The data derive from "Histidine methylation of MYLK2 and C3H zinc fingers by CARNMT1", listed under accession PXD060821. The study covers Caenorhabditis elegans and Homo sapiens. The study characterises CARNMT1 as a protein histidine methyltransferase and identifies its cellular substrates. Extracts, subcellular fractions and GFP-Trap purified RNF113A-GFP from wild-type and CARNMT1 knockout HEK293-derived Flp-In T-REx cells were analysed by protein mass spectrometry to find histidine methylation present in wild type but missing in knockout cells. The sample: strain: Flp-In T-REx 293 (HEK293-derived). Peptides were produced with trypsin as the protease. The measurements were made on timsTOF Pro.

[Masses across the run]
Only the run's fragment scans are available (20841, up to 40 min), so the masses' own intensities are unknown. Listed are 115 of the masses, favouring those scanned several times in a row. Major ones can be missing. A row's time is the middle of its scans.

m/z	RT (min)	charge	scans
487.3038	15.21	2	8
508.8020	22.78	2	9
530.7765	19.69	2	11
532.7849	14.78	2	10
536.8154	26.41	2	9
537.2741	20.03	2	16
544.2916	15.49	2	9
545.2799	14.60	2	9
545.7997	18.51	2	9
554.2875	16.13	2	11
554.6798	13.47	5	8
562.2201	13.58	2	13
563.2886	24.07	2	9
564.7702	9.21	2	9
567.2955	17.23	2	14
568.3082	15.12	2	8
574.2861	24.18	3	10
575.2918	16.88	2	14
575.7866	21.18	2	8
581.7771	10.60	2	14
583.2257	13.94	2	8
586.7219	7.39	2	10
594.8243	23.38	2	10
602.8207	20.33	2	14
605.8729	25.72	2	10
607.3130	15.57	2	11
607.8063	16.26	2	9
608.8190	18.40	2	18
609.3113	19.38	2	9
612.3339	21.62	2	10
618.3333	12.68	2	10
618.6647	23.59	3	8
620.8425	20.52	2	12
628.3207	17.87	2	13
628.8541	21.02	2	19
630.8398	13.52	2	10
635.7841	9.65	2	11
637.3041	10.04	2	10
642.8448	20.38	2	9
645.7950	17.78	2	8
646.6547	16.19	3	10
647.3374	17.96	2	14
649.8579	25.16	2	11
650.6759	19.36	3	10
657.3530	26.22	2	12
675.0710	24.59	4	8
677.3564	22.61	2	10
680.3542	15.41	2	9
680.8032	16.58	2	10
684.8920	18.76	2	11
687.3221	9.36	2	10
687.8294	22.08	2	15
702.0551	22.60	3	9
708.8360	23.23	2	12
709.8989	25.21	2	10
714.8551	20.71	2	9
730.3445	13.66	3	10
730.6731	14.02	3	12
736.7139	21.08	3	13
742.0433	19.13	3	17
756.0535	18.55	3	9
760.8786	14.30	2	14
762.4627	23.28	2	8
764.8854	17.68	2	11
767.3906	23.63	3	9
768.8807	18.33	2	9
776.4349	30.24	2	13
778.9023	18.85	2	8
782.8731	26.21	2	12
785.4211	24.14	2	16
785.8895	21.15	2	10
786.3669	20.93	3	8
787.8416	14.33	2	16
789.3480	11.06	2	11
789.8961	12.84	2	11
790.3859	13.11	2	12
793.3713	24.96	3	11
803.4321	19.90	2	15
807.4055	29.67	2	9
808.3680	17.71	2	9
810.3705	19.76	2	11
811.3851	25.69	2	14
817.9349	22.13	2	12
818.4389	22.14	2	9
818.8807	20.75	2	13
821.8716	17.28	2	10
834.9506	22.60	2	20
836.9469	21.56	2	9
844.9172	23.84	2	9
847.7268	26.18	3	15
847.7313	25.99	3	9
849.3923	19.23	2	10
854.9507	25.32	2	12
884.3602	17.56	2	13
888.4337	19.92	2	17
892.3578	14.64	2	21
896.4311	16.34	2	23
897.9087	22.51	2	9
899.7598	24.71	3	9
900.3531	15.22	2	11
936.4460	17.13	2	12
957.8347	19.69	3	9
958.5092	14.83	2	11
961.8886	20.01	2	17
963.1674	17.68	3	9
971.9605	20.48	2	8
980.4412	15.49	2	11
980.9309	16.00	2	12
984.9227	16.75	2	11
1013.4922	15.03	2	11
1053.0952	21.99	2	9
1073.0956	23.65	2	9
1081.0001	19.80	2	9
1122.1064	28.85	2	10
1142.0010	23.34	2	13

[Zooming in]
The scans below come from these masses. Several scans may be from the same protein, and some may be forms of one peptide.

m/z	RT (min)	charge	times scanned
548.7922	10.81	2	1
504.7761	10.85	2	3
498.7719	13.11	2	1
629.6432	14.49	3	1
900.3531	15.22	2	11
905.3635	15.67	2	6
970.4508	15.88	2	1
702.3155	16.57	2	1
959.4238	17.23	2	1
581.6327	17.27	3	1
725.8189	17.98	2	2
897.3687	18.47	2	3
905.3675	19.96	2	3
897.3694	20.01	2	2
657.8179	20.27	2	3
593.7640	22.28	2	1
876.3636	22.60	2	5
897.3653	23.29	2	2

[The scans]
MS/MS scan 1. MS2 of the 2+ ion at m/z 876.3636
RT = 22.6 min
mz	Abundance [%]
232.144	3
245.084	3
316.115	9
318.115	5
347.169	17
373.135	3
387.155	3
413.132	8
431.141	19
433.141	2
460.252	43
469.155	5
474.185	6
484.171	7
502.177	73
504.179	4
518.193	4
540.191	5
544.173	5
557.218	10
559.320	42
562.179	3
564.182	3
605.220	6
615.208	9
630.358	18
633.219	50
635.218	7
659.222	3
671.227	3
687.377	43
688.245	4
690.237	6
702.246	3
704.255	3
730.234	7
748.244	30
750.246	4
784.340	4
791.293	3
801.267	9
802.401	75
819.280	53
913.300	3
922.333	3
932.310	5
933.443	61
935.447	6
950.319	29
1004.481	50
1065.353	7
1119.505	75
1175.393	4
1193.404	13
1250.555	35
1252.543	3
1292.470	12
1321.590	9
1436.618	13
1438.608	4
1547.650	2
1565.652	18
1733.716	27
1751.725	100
Proposed peptide: DAEDAMDAMDGAVLDGR
Confidence: secure, 99%
Source protein: Serine/arginine-rich splicing factor 2 (SRSF2, Q01130, Homo sapiens)
Fragment assignments: 232.144 y2; 316.115 b3; 347.169 y3; 413.132 b4-18; 431.141 b4; 433.141 internal-DAMD; 460.252 y4; 474.185 a5; 484.171 b5-18; 502.177 b5; 559.320 y5; 605.220 a6; 615.208 b6-18; 630.358 y6; 633.219 b6; 687.377 y7; 730.234 b7-18; 748.244 b7; 801.267 b8-18; 802.401 y8; 819.280 b8; 922.333 a9; 932.310 b9-18; 933.443 y9; 950.319 b9; 1004.481 y10; 1065.353 b10; 1119.505 y11; 1175.393 b12-18; 1193.404 b12; 1250.555 y12; 1292.470 b13; 1321.590 y13; 1436.618 y14; 1547.650 y15-18; 1565.652 y15; 1751.725 precursor

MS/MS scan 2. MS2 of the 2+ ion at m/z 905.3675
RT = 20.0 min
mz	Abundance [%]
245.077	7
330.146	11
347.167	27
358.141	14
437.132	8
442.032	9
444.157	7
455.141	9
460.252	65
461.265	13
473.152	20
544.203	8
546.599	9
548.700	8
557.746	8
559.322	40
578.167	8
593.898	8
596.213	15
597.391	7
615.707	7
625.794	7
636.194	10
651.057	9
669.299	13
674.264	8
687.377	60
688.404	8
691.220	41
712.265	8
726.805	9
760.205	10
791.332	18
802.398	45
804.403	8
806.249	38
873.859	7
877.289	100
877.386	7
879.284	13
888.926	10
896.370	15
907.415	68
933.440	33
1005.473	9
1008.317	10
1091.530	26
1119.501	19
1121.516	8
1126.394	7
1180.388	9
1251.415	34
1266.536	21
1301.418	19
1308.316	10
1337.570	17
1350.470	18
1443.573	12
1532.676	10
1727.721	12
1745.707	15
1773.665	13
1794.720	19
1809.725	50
Against scan 1, this peptide measures about 58.01 Da heavier. Recurring here: scan 1's y3, y4, y5, y7, y8, y9 and y11. Moved by the same mass: scan 1's b6 to 691.220, b7 to 806.249, b8 to 877.289, b9 to 1008.317, b12 to 1251.415.
Proposed peptide: (+42.01)-DAEDAM(+15.99)DAMDGAVLDGR
Confidence: favoured, 75%
Source protein: Serine/arginine-rich splicing factor 2 (SRSF2, Q01130, Homo sapiens), if the peptide is right
Fragment assignments: 245.077 internal-ED; 330.146 y3-17; 347.167 y3; 455.141 b4-18; 460.252 y4; 473.152 b4; 559.322 y5; 669.299 y13(2+); 687.377 y7; 691.220 b6; 726.805 y14(2+); 791.332 y15(2+); 802.398 y8; 806.249 b7; 877.289 b8; 896.370 precursor-18(2+); 933.440 y9; 1008.317 b9; 1119.501 y11; 1180.388 b11; 1251.415 b12; 1266.536 y12; 1337.570 y13; 1350.470 b13; 1809.725 precursor

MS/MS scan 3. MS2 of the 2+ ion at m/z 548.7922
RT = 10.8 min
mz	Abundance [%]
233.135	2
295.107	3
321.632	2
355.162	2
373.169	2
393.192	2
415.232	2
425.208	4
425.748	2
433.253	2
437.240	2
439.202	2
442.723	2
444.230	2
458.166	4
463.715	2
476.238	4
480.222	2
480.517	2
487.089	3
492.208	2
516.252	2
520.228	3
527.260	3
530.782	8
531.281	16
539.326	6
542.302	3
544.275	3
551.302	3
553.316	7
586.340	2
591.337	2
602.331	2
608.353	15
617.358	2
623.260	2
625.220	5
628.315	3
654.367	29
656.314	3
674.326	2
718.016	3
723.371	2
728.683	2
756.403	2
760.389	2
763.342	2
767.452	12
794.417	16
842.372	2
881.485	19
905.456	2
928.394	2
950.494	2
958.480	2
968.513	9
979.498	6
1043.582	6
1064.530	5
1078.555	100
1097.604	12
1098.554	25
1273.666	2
Proposed peptide: QSNLTQHLR
Confidence: secure, 99%
Source protein: Zinc finger protein 501 (ZNF501, Q96CX3, Homo sapiens)
Fragment assignments: 425.208 b4-18; 544.275 b5; 553.316 y4; 654.367 y5; 767.452 y6; 881.485 y7; 905.456 b8-17; 968.513 y8

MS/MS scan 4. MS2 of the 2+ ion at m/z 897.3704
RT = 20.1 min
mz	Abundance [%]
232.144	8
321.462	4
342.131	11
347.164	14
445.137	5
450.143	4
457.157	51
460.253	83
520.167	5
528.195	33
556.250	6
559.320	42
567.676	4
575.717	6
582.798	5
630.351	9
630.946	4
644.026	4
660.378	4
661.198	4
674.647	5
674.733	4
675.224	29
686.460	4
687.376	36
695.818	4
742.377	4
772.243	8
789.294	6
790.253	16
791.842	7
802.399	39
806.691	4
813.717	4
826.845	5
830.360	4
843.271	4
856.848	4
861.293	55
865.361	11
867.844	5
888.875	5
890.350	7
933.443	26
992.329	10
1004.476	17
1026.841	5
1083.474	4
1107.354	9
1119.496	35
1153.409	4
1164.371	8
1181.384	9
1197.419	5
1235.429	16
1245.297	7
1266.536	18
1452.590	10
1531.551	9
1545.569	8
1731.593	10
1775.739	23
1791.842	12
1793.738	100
Compared with scan 1, this peptide measures about 42.01 Da heavier. The peaks in common include that scan's y4, y5, y6, y7, y8, y9, y10 and y11. Moved by the same mass: scan 1's b6 to 675.224, b7 to 790.253, b8 to 861.293, b9 to 992.329, b10 to 1107.354.
Proposed peptide: (+26.02)-DAEDAM(+15.99)DAMDGAVLDGR
Confidence: probable, 90%
Source protein: Serine/arginine-rich splicing factor 2 (SRSF2, Q01130, Homo sapiens)
Fragment assignments: 232.144 y2; 342.131 b3; 347.164 y3; 457.157 b4; 460.253 y4; 528.195 b5; 559.320 y5; 630.351 y6; 675.224 b6; 687.376 y7; 772.243 b7-18; 790.253 b7; 802.399 y8; 826.845 y16(2+); 843.271 b8-18; 861.293 b8; 865.361 precursor-64(2+); 933.443 y9; 992.329 b9; 1004.476 y10; 1107.354 b10; 1119.496 y11; 1164.371 b11; 1235.429 b12; 1266.536 y12; 1452.590 y14

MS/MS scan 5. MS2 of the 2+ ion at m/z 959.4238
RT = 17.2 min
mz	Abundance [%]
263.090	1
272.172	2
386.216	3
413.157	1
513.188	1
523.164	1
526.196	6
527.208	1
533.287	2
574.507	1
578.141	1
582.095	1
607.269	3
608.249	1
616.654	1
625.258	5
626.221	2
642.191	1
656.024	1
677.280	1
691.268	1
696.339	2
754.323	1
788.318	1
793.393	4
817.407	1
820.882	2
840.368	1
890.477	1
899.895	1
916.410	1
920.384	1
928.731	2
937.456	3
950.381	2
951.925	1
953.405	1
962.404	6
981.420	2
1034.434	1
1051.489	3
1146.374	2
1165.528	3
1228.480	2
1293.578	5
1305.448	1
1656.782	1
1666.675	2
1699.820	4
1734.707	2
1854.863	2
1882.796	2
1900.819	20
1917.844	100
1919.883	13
Proposed peptide: NM(+15.99)YTVQNNSGPYFNPR
Confidence: secure, 99%
Source protein: Isoform 2 of Zinc finger matrin-type protein 3 (ZMAT3, Q9HA38-2, Homo sapiens)
Fragment assignments: 272.172 y2; 386.216 y3; 526.196 b4; 533.287 y4; 608.249 b5-17; 625.258 b5; 696.339 y5; 793.393 y6; 937.456 y8; 981.420 b8; 1051.489 y9; 1165.528 y10; 1293.578 y11; 1656.782 y14; 1917.844 precursor

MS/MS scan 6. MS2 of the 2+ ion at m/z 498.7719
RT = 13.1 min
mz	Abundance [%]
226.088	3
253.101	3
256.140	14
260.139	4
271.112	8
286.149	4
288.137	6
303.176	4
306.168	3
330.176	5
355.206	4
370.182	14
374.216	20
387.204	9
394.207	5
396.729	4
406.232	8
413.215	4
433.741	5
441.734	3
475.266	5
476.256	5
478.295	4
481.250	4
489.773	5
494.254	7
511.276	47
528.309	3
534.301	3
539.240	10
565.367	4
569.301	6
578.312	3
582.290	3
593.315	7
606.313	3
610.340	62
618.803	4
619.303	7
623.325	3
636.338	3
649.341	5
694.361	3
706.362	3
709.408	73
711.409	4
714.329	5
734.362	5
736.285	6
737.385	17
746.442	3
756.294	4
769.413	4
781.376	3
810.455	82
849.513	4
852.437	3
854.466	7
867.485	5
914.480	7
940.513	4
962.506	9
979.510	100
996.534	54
Proposed peptide: WTVVHAGAR
Confidence: secure, 99%
Source protein: UL16-binding protein 3 (ULBP3, Q9BZM4, Homo sapiens)
Fragment assignments: 256.140 y5(2+); 260.139 a2; 286.149 y3-17; 288.137 b2; 303.176 y3; 355.206 y7(2+); 374.216 y4; 387.204 b3; 396.729 y8-18(2+); 489.773 precursor-18(2+); 494.254 y5-17; 511.276 y5; 593.315 y6-17; 610.340 y6; 623.325 b5; 694.361 b6; 709.408 y7; 810.455 y8; 996.534 precursor

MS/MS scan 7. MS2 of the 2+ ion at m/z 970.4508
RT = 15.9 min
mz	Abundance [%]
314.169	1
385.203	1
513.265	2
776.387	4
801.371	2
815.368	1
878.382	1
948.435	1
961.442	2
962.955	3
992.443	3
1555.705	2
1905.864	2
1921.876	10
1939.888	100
Proposed peptide: LAEAQSNSFSESSELGQR
Confidence: probable, 90%
Source protein: Isoform 2 of Zinc finger matrin-type protein 3 (ZMAT3, Q9HA38-2, Homo sapiens) (or a close relative)
Fragment assignments: 314.169 b3; 385.203 b4; 513.265 b5; 776.387 y7; 801.371 b8; 878.382 y16(2+); 948.435 b9; 961.442 precursor-18(2+); 1555.705 y14; 1939.888 precursor

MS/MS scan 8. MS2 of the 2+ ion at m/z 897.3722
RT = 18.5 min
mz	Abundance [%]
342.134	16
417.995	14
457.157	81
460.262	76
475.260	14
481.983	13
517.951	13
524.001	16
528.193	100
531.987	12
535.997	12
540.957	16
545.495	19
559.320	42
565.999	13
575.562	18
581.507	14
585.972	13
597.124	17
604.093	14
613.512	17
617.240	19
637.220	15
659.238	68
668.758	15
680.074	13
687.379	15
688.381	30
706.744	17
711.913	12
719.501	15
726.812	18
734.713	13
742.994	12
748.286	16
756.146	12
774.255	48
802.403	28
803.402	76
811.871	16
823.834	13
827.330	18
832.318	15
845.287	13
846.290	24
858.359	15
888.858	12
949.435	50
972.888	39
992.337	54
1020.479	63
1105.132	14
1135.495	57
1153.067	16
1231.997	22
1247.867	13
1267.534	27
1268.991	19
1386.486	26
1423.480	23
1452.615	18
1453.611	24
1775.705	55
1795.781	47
Same precursor as scan 4, but 2 min earlier. A modification may sit on another residue here, which would move the fragments between the two sites. The peaks in common include scan 4's b3, b4, b5, b9, y5, y7, y8 and y14.
Proposed peptide: (+26.02)-DAEDAMDAM(+15.99)DGAVLDGR
Confidence: probable, 90%
Source protein: Serine/arginine-rich splicing factor 2 (SRSF2, Q01130, Homo sapiens)
Fragment assignments: 342.134 b3; 457.157 b4; 528.193 b5; 559.320 y5; 659.238 b6; 687.379 y7; 726.812 y14(2+); 774.255 b7; 802.403 y8; 845.287 b8; 888.858 precursor-17(2+); 949.435 y9; 992.337 b9; 1020.479 y10; 1135.495 y11; 1452.615 y14; 1453.611 y14 13C

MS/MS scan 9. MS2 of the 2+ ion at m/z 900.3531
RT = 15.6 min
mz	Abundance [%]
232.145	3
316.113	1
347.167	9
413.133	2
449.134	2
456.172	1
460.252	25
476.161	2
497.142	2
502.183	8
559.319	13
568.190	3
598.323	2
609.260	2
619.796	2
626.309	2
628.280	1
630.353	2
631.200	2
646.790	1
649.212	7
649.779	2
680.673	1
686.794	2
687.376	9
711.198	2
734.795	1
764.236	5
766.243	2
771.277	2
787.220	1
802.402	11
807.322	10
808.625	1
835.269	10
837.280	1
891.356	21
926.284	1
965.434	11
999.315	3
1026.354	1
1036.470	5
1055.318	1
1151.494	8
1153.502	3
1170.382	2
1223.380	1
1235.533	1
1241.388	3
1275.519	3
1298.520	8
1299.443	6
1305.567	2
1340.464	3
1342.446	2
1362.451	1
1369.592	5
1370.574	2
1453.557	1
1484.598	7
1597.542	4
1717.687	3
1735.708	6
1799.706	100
Against scan 8, this peptide measures about 5.96 Da heavier. The peaks in common include that scan's y5, y7 and y8.
Proposed peptide: DAEDAM(+15.99)DAM(+31.99)DGAVLDGR
Confidence: probable, 90%
Source protein: Serine/arginine-rich splicing factor 2 (SRSF2, Q01130, Homo sapiens)
Fragment assignments: 232.145 y2; 316.113 b3; 347.167 y3; 413.133 b4-18; 449.134 internal-DAM(+15.99)D; 460.252 y4; 502.183 b5; 559.319 y5; 630.353 y6; 631.200 b6-18; 649.212 b6; 649.779 y12(2+); 687.376 y7; 764.236 b7; 771.277 b8-64; 802.402 y8; 807.322 y15(2+); 835.269 b8; 891.356 precursor-18(2+); 965.434 y9; 1036.470 y10; 1151.494 y11; 1223.380 b12-18; 1241.388 b12; 1298.520 y12; 1305.567 y13-64; 1340.464 b13; 1369.592 y13; 1453.557 b14; 1484.598 y14; 1799.706 precursor

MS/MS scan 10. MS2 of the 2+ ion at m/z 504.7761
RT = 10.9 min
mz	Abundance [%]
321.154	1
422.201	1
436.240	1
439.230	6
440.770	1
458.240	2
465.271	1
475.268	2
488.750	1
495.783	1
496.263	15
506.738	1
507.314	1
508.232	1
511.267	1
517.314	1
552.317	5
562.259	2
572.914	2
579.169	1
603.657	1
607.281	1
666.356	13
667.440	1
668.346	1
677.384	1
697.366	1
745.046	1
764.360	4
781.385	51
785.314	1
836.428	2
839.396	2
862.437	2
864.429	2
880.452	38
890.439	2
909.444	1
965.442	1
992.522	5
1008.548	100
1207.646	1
Proposed peptide: KVDNLTYR
Confidence: secure, 99%
Source protein: Serine/arginine-rich splicing factor 2 (SRSF2, Q01130, Homo sapiens) (or a close relative)
Fragment assignments: 321.154 y2-17; 422.201 y3-17; 439.230 y3; 496.263 precursor-17(2+); 552.317 y4; 666.356 y5; 764.360 y6-17; 781.385 y6; 862.437 y7-18; 880.452 y7; 1008.548 precursor

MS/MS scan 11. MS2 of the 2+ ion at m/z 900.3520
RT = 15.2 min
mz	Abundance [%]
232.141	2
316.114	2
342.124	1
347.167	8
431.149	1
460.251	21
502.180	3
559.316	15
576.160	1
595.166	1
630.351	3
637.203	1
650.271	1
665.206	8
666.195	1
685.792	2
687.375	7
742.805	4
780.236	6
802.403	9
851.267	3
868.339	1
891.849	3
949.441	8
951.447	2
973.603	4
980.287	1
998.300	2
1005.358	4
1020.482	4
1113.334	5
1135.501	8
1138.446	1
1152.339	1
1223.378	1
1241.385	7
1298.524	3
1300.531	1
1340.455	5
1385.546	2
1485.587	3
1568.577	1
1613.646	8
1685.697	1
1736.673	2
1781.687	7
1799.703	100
The same precursor as scan 9 and at about the same time. A modification may sit on another residue here, which would move the fragments between the two sites. Shared peaks include scan 9's y2, y3, y4, y5, y6, y7, y8 and y12.
Proposed peptide: DAEDAM(+31.99)DAM(+15.99)DGAVLDGR
Confidence: probable, 90%
Source protein: Serine/arginine-rich splicing factor 2 (SRSF2, Q01130, Homo sapiens)
Fragment assignments: 232.141 y2; 316.114 b3; 347.167 y3; 431.149 b4; 460.251 y4; 502.180 b5; 559.316 y5; 630.351 y6; 665.206 b6; 687.375 y7; 742.805 y14(2+); 780.236 b7; 802.403 y8; 851.267 b8; 891.849 precursor-17(2+); 949.441 y9; 980.287 b9-18; 998.300 b9; 1020.482 y10; 1113.334 b10; 1135.501 y11; 1152.339 b11-18; 1223.378 b12-18; 1241.385 b12; 1298.524 y12; 1340.455 b13; 1568.577 b15; 1613.646 y15; 1799.703 precursor

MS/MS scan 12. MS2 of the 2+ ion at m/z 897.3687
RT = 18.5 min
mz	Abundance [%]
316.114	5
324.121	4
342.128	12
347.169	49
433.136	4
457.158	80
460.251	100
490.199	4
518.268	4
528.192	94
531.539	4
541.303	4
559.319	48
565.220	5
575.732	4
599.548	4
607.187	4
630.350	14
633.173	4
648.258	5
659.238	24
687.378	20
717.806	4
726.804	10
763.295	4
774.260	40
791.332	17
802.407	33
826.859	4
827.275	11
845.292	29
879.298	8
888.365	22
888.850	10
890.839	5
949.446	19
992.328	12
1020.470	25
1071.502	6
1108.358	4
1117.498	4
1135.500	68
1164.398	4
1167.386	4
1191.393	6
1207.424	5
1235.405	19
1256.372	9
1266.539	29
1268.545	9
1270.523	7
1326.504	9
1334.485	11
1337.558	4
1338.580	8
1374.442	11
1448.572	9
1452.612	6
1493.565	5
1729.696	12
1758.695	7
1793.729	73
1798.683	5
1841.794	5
The same precursor as scan 4, but 2 min earlier. A modification may sit on another residue here, which would move the fragments between the two sites. Shared peaks include that scan's y4, y5, y6, y7, y8, y12, y14 and y16(2+).
Proposed peptide: (+26.02)-DAEDAMDAM(+15.99)DGAVLDGR
Confidence: probable, 90%
Source protein: Serine/arginine-rich splicing factor 2 (SRSF2, Q01130, Homo sapiens)
Fragment assignments: 316.114 internal-AED; 324.121 b3-18; 342.128 b3; 347.169 y3; 433.136 internal-DAMD; 457.158 b4; 460.251 y4; 528.192 b5; 541.303 y5-18; 559.319 y5; 630.350 y6; 659.238 b6; 687.378 y7; 717.806 y14-18(2+); 726.804 y14(2+); 774.260 b7; 791.332 y15(2+); 802.407 y8; 826.859 y16(2+); 827.275 b8-18; 845.292 b8; 888.365 precursor-18(2+); 888.850 precursor-17(2+); 949.446 y9; 992.328 b9; 1020.470 y10; 1071.502 y11-64; 1117.498 y11-18; 1135.500 y11; 1164.398 b11; 1207.424 a12; 1235.405 b12; 1266.539 y12; 1334.485 b13; 1337.558 y13; 1452.612 y14; 1793.729 precursor

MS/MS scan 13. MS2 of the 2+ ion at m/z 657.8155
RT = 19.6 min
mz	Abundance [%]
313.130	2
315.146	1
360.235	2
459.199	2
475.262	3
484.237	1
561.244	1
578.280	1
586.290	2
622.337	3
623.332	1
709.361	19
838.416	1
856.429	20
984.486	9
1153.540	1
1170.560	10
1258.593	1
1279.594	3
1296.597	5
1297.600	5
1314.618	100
Proposed peptide: GSWQFSFDGRK
Confidence: secure, 99%
Source protein: UL16-binding protein 3 (ULBP3, Q9BZM4, Homo sapiens)
Fragment assignments: 313.130 b3-18; 360.235 y3; 459.199 b4; 475.262 y4; 484.237 y8-17(2+); 709.361 y6; 838.416 y7-18; 856.429 y7; 984.486 y8; 1153.540 y9-17; 1170.560 y9; 1314.618 precursor

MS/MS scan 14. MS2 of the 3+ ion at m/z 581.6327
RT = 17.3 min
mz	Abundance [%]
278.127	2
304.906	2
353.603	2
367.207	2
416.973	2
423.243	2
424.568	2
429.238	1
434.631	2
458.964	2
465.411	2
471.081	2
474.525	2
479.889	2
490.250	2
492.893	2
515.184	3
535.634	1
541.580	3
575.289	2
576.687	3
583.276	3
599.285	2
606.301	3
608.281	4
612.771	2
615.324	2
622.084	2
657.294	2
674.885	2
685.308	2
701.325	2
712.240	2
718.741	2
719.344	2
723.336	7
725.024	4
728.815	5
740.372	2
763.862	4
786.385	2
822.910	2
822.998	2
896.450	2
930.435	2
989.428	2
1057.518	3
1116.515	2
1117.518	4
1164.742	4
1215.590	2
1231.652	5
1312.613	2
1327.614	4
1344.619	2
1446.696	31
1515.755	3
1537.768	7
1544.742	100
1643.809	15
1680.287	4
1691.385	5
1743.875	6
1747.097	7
Proposed peptide: VVVTEVKEEDAFYSK
Confidence: secure, 99%
Source protein: Nuclear pore complex protein Nup50 (NUP50, Q9UKX7, Homo sapiens)
Fragment assignments: 599.285 y10-18(2+); 615.324 y5; 723.336 y12(2+); 763.862 y13-18(2+); 1116.515 y9; 1215.590 y10; 1327.614 y11-17; 1344.619 y11; 1544.742 y13; 1643.809 y14

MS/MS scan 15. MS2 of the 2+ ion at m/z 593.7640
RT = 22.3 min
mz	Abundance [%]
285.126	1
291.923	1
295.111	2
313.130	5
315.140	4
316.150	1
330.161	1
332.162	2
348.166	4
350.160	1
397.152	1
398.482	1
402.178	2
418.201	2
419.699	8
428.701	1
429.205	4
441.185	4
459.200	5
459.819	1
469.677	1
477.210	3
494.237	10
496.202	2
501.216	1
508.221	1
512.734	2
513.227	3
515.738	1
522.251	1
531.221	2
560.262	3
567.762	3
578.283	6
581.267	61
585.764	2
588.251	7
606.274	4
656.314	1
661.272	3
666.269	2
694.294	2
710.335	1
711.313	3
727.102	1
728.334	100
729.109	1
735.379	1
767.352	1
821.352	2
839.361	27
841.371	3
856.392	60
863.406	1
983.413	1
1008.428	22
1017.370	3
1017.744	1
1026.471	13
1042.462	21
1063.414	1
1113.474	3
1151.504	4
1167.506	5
Compared with scan 13, this peptide measures about 128.10 Da lighter. The peaks in common include scan 13's b4. Shifted by that mass: scan 13's y6 to 581.267 (y5 here), y7 to 728.334 (y6 here), y8 to 856.392 (y7 here), y9 to 1042.462 (y8 here).
Proposed peptide: GSWQFSFDGR
Confidence: secure, 99%
Source protein: UL16-binding protein 3 (ULBP3, Q9BZM4, Homo sapiens)
Fragment assignments: 313.130 b3-18; 402.178 internal-SWQ; 419.699 y7-18(2+); 428.701 y7(2+); 441.185 b4-18; 459.200 b4; 477.210 y4-17; 494.237 y4; 512.734 y8-18(2+); 513.227 y8-17(2+); 581.267 y5; 588.251 b5-18; 606.274 b5; 710.335 y6-18; 711.313 y6-17; 728.334 y6; 839.361 y7-17; 856.392 y7; 1042.462 y8

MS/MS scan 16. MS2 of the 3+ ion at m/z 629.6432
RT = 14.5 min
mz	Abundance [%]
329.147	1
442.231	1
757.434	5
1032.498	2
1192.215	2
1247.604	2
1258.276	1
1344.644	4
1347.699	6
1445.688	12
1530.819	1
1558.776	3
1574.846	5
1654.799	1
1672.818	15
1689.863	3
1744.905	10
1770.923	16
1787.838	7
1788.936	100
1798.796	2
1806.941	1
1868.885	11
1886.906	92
Proposed peptide: VDNLTYRTS(+79.97)PDTLRR
Confidence: favoured, 80%
Other possibilities: VDNLTYRT(+79.97)SPDTLRR (outside chance, 5%)
The peaks do not settle the modification site.
Source protein: Serine/arginine-rich splicing factor 2 (SRSF2, Q01130, Homo sapiens)
Fragment assignments, taking the likeliest candidate: 329.147 b3; 442.231 b4; 757.434 y6; 1344.644 y10; 1445.688 y11; 1558.776 y12; 1574.846 y13-98; 1654.799 y13-18; 1672.818 y13; 1689.863 y14-98; 1787.838 y14; 1886.906 precursor

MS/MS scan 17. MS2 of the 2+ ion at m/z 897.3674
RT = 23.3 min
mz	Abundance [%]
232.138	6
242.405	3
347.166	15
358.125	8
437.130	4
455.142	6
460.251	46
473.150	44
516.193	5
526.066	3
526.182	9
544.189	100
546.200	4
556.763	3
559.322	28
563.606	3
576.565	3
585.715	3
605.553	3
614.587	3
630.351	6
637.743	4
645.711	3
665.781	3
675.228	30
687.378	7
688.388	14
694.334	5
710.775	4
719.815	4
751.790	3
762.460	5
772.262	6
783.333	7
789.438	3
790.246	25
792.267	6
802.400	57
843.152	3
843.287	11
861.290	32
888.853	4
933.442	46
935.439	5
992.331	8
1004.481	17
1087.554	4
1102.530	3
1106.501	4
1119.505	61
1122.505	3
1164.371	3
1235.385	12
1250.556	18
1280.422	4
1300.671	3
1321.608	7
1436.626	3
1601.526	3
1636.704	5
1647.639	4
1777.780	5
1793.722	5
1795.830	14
Compared with scan 1, this peptide measures about 42.01 Da heavier. The peaks in common include that scan's y7, y8, y9, y10, y11, y12, y13 and y14. Shifted by that mass: scan 1's b3 to 358.125, b4 to 473.150, b5 to 544.189, b6 to 675.228, b7 to 790.246.
Proposed peptide: (+42.01)-DAEDAMDAMDGAVLDGR
Confidence: probable, 85%
Source protein: Serine/arginine-rich splicing factor 2 (SRSF2, Q01130, Homo sapiens)
Fragment assignments: 232.138 y2; 347.166 y3; 358.125 b3; 455.142 b4-18; 460.251 y4; 473.150 b4; 516.193 a5; 526.182 b5-18; 544.189 b5; 559.322 y5; 630.351 y6; 675.228 b6; 687.378 y7; 783.333 y15(2+); 790.246 b7; 802.400 y8; 843.287 b8-18; 861.290 b8; 888.853 precursor-17(2+); 933.442 y9; 992.331 b9; 1004.481 y10; 1119.505 y11; 1164.371 b11; 1250.556 y12; 1321.608 y13; 1436.626 y14; 1636.704 y16; 1793.722 precursor

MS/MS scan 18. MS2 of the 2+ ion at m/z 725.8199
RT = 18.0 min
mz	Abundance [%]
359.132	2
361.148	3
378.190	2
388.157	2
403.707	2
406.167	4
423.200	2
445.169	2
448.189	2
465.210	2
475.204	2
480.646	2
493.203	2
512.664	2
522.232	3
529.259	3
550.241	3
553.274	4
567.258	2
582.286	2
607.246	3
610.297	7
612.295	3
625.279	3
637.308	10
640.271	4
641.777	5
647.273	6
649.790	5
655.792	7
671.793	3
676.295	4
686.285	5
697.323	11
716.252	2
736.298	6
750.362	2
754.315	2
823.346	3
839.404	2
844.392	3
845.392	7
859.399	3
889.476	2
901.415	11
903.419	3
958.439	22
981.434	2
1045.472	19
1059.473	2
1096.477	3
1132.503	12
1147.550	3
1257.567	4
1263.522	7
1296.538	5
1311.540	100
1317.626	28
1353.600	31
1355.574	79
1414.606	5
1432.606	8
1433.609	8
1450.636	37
Proposed peptide: none found

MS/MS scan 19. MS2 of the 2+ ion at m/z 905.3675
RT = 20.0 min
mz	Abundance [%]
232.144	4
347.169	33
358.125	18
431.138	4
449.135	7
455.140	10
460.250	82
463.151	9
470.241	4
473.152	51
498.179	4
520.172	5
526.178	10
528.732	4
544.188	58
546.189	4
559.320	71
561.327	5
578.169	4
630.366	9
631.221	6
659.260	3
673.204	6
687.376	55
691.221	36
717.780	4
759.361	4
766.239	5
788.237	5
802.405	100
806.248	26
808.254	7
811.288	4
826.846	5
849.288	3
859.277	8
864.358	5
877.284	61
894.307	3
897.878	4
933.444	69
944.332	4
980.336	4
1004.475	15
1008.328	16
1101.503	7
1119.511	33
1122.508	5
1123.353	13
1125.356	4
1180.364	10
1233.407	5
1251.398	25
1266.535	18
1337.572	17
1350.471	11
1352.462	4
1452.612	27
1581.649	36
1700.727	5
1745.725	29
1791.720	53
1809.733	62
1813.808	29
Compared with scan 17, this peptide measures about 16.00 Da heavier. The peaks in common include scan 17's y4, y5, y6, y7, y8, y9, y10 and y11. Shifted by that mass: scan 17's b6 to 691.221, b7 to 806.248, b8 to 877.284, b9 to 1008.328, b11 to 1180.364.
Proposed peptide: (+42.01)-DAEDAM(+15.99)DAMDGAVLDGR
Confidence: probable, 90%
Source protein: Serine/arginine-rich splicing factor 2 (SRSF2, Q01130, Homo sapiens)
Fragment assignments: 232.144 y2; 347.169 y3; 358.125 b3; 449.135 internal-DAM(+15.99)D; 455.140 b4-18; 460.250 y4; 463.151 internal-EDAM(+15.99); 473.152 b4; 526.178 b5-18; 544.188 b5; 559.320 y5; 630.366 y6; 673.204 b6-18; 687.376 y7; 691.221 b6; 788.237 b7-18; 802.405 y8; 806.248 b7; 826.846 y16(2+); 849.288 a8; 859.277 b8-18; 877.284 b8; 933.444 y9; 944.332 b9-64; 980.336 a9; 1004.475 y10; 1008.328 b9; 1101.503 y11-18; 1119.511 y11; 1123.353 b10; 1180.364 b11; 1233.407 b12-18; 1251.398 b12; 1266.535 y12; 1337.572 y13; 1350.471 b13; 1452.612 y14; 1581.649 y15; 1809.733 precursor

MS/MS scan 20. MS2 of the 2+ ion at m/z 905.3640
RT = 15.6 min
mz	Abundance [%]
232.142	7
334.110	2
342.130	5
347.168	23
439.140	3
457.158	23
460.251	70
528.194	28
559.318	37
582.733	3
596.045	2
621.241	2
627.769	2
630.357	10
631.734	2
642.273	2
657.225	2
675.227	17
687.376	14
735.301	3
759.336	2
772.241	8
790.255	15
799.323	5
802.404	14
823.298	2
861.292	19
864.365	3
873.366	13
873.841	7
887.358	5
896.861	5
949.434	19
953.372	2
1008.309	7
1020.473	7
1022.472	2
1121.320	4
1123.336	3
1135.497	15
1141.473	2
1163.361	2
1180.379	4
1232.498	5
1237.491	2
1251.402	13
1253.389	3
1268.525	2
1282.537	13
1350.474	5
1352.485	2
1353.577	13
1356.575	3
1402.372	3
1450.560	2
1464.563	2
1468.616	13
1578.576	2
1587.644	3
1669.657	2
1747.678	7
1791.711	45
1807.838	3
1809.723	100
The same precursor as scan 19, but 4 min earlier. A modification may sit on another residue here, which would move the fragments between the two sites. Recurring here: scan 19's b13, y2, y3, y4, y5, y6, y7 and y8.
Proposed peptide: (+42.01)-DAEDAMDAM(+15.99)DGAVLDGR
Confidence: favoured, 80%
Source protein: Serine/arginine-rich splicing factor 2 (SRSF2, Q01130, Homo sapiens), if the peptide is right
Fragment assignments: 232.142 y2; 347.168 y3; 460.251 y4; 559.318 y5; 630.357 y6; 657.225 b6-18; 675.227 b6; 687.376 y7; 772.241 b7-18; 790.255 b7; 802.404 y8; 861.292 b8; 873.366 precursor-64(2+); 896.861 precursor-17(2+); 949.434 y9; 1008.309 b9; 1020.473 y10; 1123.336 b10; 1135.497 y11; 1180.379 b11; 1251.402 b12; 1350.474 b13; 1578.576 b15; 1809.723 precursor

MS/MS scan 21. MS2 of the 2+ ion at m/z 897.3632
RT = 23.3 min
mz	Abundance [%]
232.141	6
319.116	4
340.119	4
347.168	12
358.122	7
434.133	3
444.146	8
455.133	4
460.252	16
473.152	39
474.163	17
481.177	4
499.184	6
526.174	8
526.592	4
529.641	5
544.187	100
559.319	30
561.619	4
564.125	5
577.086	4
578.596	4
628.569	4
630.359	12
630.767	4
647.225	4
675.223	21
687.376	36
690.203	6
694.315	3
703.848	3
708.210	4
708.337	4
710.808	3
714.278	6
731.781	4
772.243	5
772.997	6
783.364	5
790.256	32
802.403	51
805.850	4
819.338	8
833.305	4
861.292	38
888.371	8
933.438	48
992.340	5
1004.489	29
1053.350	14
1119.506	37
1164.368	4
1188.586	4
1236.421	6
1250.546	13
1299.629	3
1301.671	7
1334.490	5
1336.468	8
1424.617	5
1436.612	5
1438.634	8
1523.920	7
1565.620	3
The same precursor as scan 17 and at about the same time. The peaks in common include that scan's y6, y7, y8, y9, y10, y11, y12 and y14.
Proposed peptide: (+42.01)-DAEDAMDAMDGAVLDGR
Confidence: probable, 85%
Source protein: Serine/arginine-rich splicing factor 2 (SRSF2, Q01130, Homo sapiens)
Fragment assignments: 232.141 y2; 340.119 b3-18; 347.168 y3; 358.122 b3; 455.133 b4-18; 460.252 y4; 473.152 b4; 526.174 b5-18; 544.187 b5; 559.319 y5; 630.359 y6; 675.223 b6; 687.376 y7; 772.243 b7-18; 790.256 b7; 802.403 y8; 861.292 b8; 888.371 precursor-18(2+); 933.438 y9; 992.340 b9; 1004.489 y10; 1119.506 y11; 1164.368 b11; 1250.546 y12; 1334.490 b13; 1436.612 y14

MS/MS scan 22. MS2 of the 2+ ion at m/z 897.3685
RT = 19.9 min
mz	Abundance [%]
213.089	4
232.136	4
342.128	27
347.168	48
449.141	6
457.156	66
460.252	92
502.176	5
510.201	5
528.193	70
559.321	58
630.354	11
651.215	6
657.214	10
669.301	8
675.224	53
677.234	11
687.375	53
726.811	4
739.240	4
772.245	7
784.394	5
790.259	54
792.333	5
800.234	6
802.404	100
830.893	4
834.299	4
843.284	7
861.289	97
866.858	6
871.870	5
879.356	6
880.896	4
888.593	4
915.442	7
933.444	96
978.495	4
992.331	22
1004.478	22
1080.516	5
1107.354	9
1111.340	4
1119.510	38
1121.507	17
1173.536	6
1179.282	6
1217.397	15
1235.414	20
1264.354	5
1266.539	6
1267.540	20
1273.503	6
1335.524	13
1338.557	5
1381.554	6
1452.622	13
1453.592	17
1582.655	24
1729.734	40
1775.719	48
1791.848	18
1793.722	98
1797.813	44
Same precursor as scan 12. A modification may sit on another residue here, which would move the fragments between the two sites. Recurring here: that scan's y4, y5, y6, y7, y8, y12, y14 and y14(2+).
Proposed peptide: (+26.02)-DAEDAM(+15.99)DAMDGAVLDGR
Confidence: probable, 85%
Source protein: Serine/arginine-rich splicing factor 2 (SRSF2, Q01130, Homo sapiens)
Fragment assignments: 213.089 b2; 232.136 y2; 342.128 b3; 347.168 y3; 457.156 b4; 460.252 y4; 528.193 b5; 559.321 y5; 630.354 y6; 657.214 b6-18; 669.301 y13(2+); 675.224 b6; 687.375 y7; 726.811 y14(2+); 772.245 b7-18; 784.394 y8-18; 790.259 b7; 802.404 y8; 843.284 b8-18; 861.289 b8; 915.442 y9-18; 933.444 y9; 992.331 b9; 1004.478 y10; 1107.354 b10; 1119.510 y11; 1217.397 b12-18; 1235.414 b12; 1266.539 y12; 1452.622 y14; 1793.722 precursor

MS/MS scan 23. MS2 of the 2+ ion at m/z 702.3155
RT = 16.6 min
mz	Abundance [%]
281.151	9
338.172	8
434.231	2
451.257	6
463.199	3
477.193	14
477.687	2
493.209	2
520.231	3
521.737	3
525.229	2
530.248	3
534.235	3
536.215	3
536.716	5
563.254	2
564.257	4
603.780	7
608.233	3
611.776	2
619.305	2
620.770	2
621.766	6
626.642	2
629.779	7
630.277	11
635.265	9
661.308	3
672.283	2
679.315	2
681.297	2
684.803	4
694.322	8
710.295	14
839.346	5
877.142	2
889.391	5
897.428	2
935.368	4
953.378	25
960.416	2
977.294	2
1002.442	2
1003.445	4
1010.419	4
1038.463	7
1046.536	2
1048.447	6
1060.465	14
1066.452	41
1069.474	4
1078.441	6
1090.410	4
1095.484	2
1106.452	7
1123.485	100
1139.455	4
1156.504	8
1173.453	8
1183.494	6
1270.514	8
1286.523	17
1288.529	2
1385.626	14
Proposed peptide: YRNEM(+15.99)ENLGYV
Confidence: secure, 99%
Source protein: Isoform 2 of Zinc finger matrin-type protein 3 (ZMAT3, Q9HA38-2, Homo sapiens) (or a close relative)
Fragment assignments: 281.151 y2; 338.172 y3; 451.257 y4; 477.193 b7(2+); 525.229 b8-17(2+); 563.254 b4; 611.776 y10-18(2+); 635.265 b10-17(2+); 710.295 b5; 839.346 b6; 935.368 b7-18; 953.378 b7; 1038.463 a8; 1048.447 b8-18; 1066.452 b8; 1095.484 a9; 1106.452 b9-17; 1123.485 b9

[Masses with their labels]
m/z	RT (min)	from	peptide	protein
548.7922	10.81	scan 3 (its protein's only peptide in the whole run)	QSNLTQHLR	ZNF501 (rests on one peptide)
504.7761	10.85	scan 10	KVDNLTYR	SRSF2 (or a close relative)
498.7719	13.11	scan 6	WTVVHAGAR	ULBP3
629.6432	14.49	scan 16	VDNLTYRTS(+79.97)PDTLRR (site uncertain)	SRSF2
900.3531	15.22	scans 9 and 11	DAEDAM(+31.99)DAM(+15.99)DGAVLDGR	SRSF2
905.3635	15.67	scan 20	(+42.01)-DAEDAMDAM(+15.99)DGAVLDGR (uncertain)	SRSF2, if the peptide is right
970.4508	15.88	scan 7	LAEAQSNSFSESSELGQR	ZMAT3 (or a close relative)
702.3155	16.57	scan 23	YRNEM(+15.99)ENLGYV	ZMAT3 (or a close relative)
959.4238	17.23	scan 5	NM(+15.99)YTVQNNSGPYFNPR	ZMAT3
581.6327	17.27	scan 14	VVVTEVKEEDAFYSK	NUP50
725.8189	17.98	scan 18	no label	-
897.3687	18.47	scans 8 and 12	(+26.02)-DAEDAMDAM(+15.99)DGAVLDGR	SRSF2
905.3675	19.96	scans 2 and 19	(+42.01)-DAEDAM(+15.99)DAMDGAVLDGR	SRSF2
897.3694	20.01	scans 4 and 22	(+26.02)-DAEDAM(+15.99)DAMDGAVLDGR	SRSF2
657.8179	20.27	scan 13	GSWQFSFDGRK	ULBP3
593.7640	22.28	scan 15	GSWQFSFDGR	ULBP3
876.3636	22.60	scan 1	DAEDAMDAMDGAVLDGR	SRSF2
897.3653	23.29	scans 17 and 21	(+42.01)-DAEDAMDAMDGAVLDGR	SRSF2

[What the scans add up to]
- Scans 1, 4, 8, 9, 10, 11, 12, 16, 17, 19, 21 and 22: 3 peptides of Serine/arginine-rich splicing factor 2 (SRSF2, Q01130, Homo sapiens). These scans cover residues 17-32 and 67-83 of its 221 residues. 1 of the peptides could also come from a close relative. Scans 2 and 20 may belong here too.
- Scans 5, 7 and 23: 3 peptides of Isoform 2 of Zinc finger matrin-type protein 3 (ZMAT3, Q9HA38-2, Homo sapiens). These scans cover residues 177-194, 211-226 and 278-288 of its 288 residues. 2 of the peptides could also come from a close relative.
- Scans 6, 13 and 15: 3 peptides of UL16-binding protein 3 (ULBP3, Q9BZM4, Homo sapiens). These scans cover residues 138-148 and 159-167 of its 244 residues.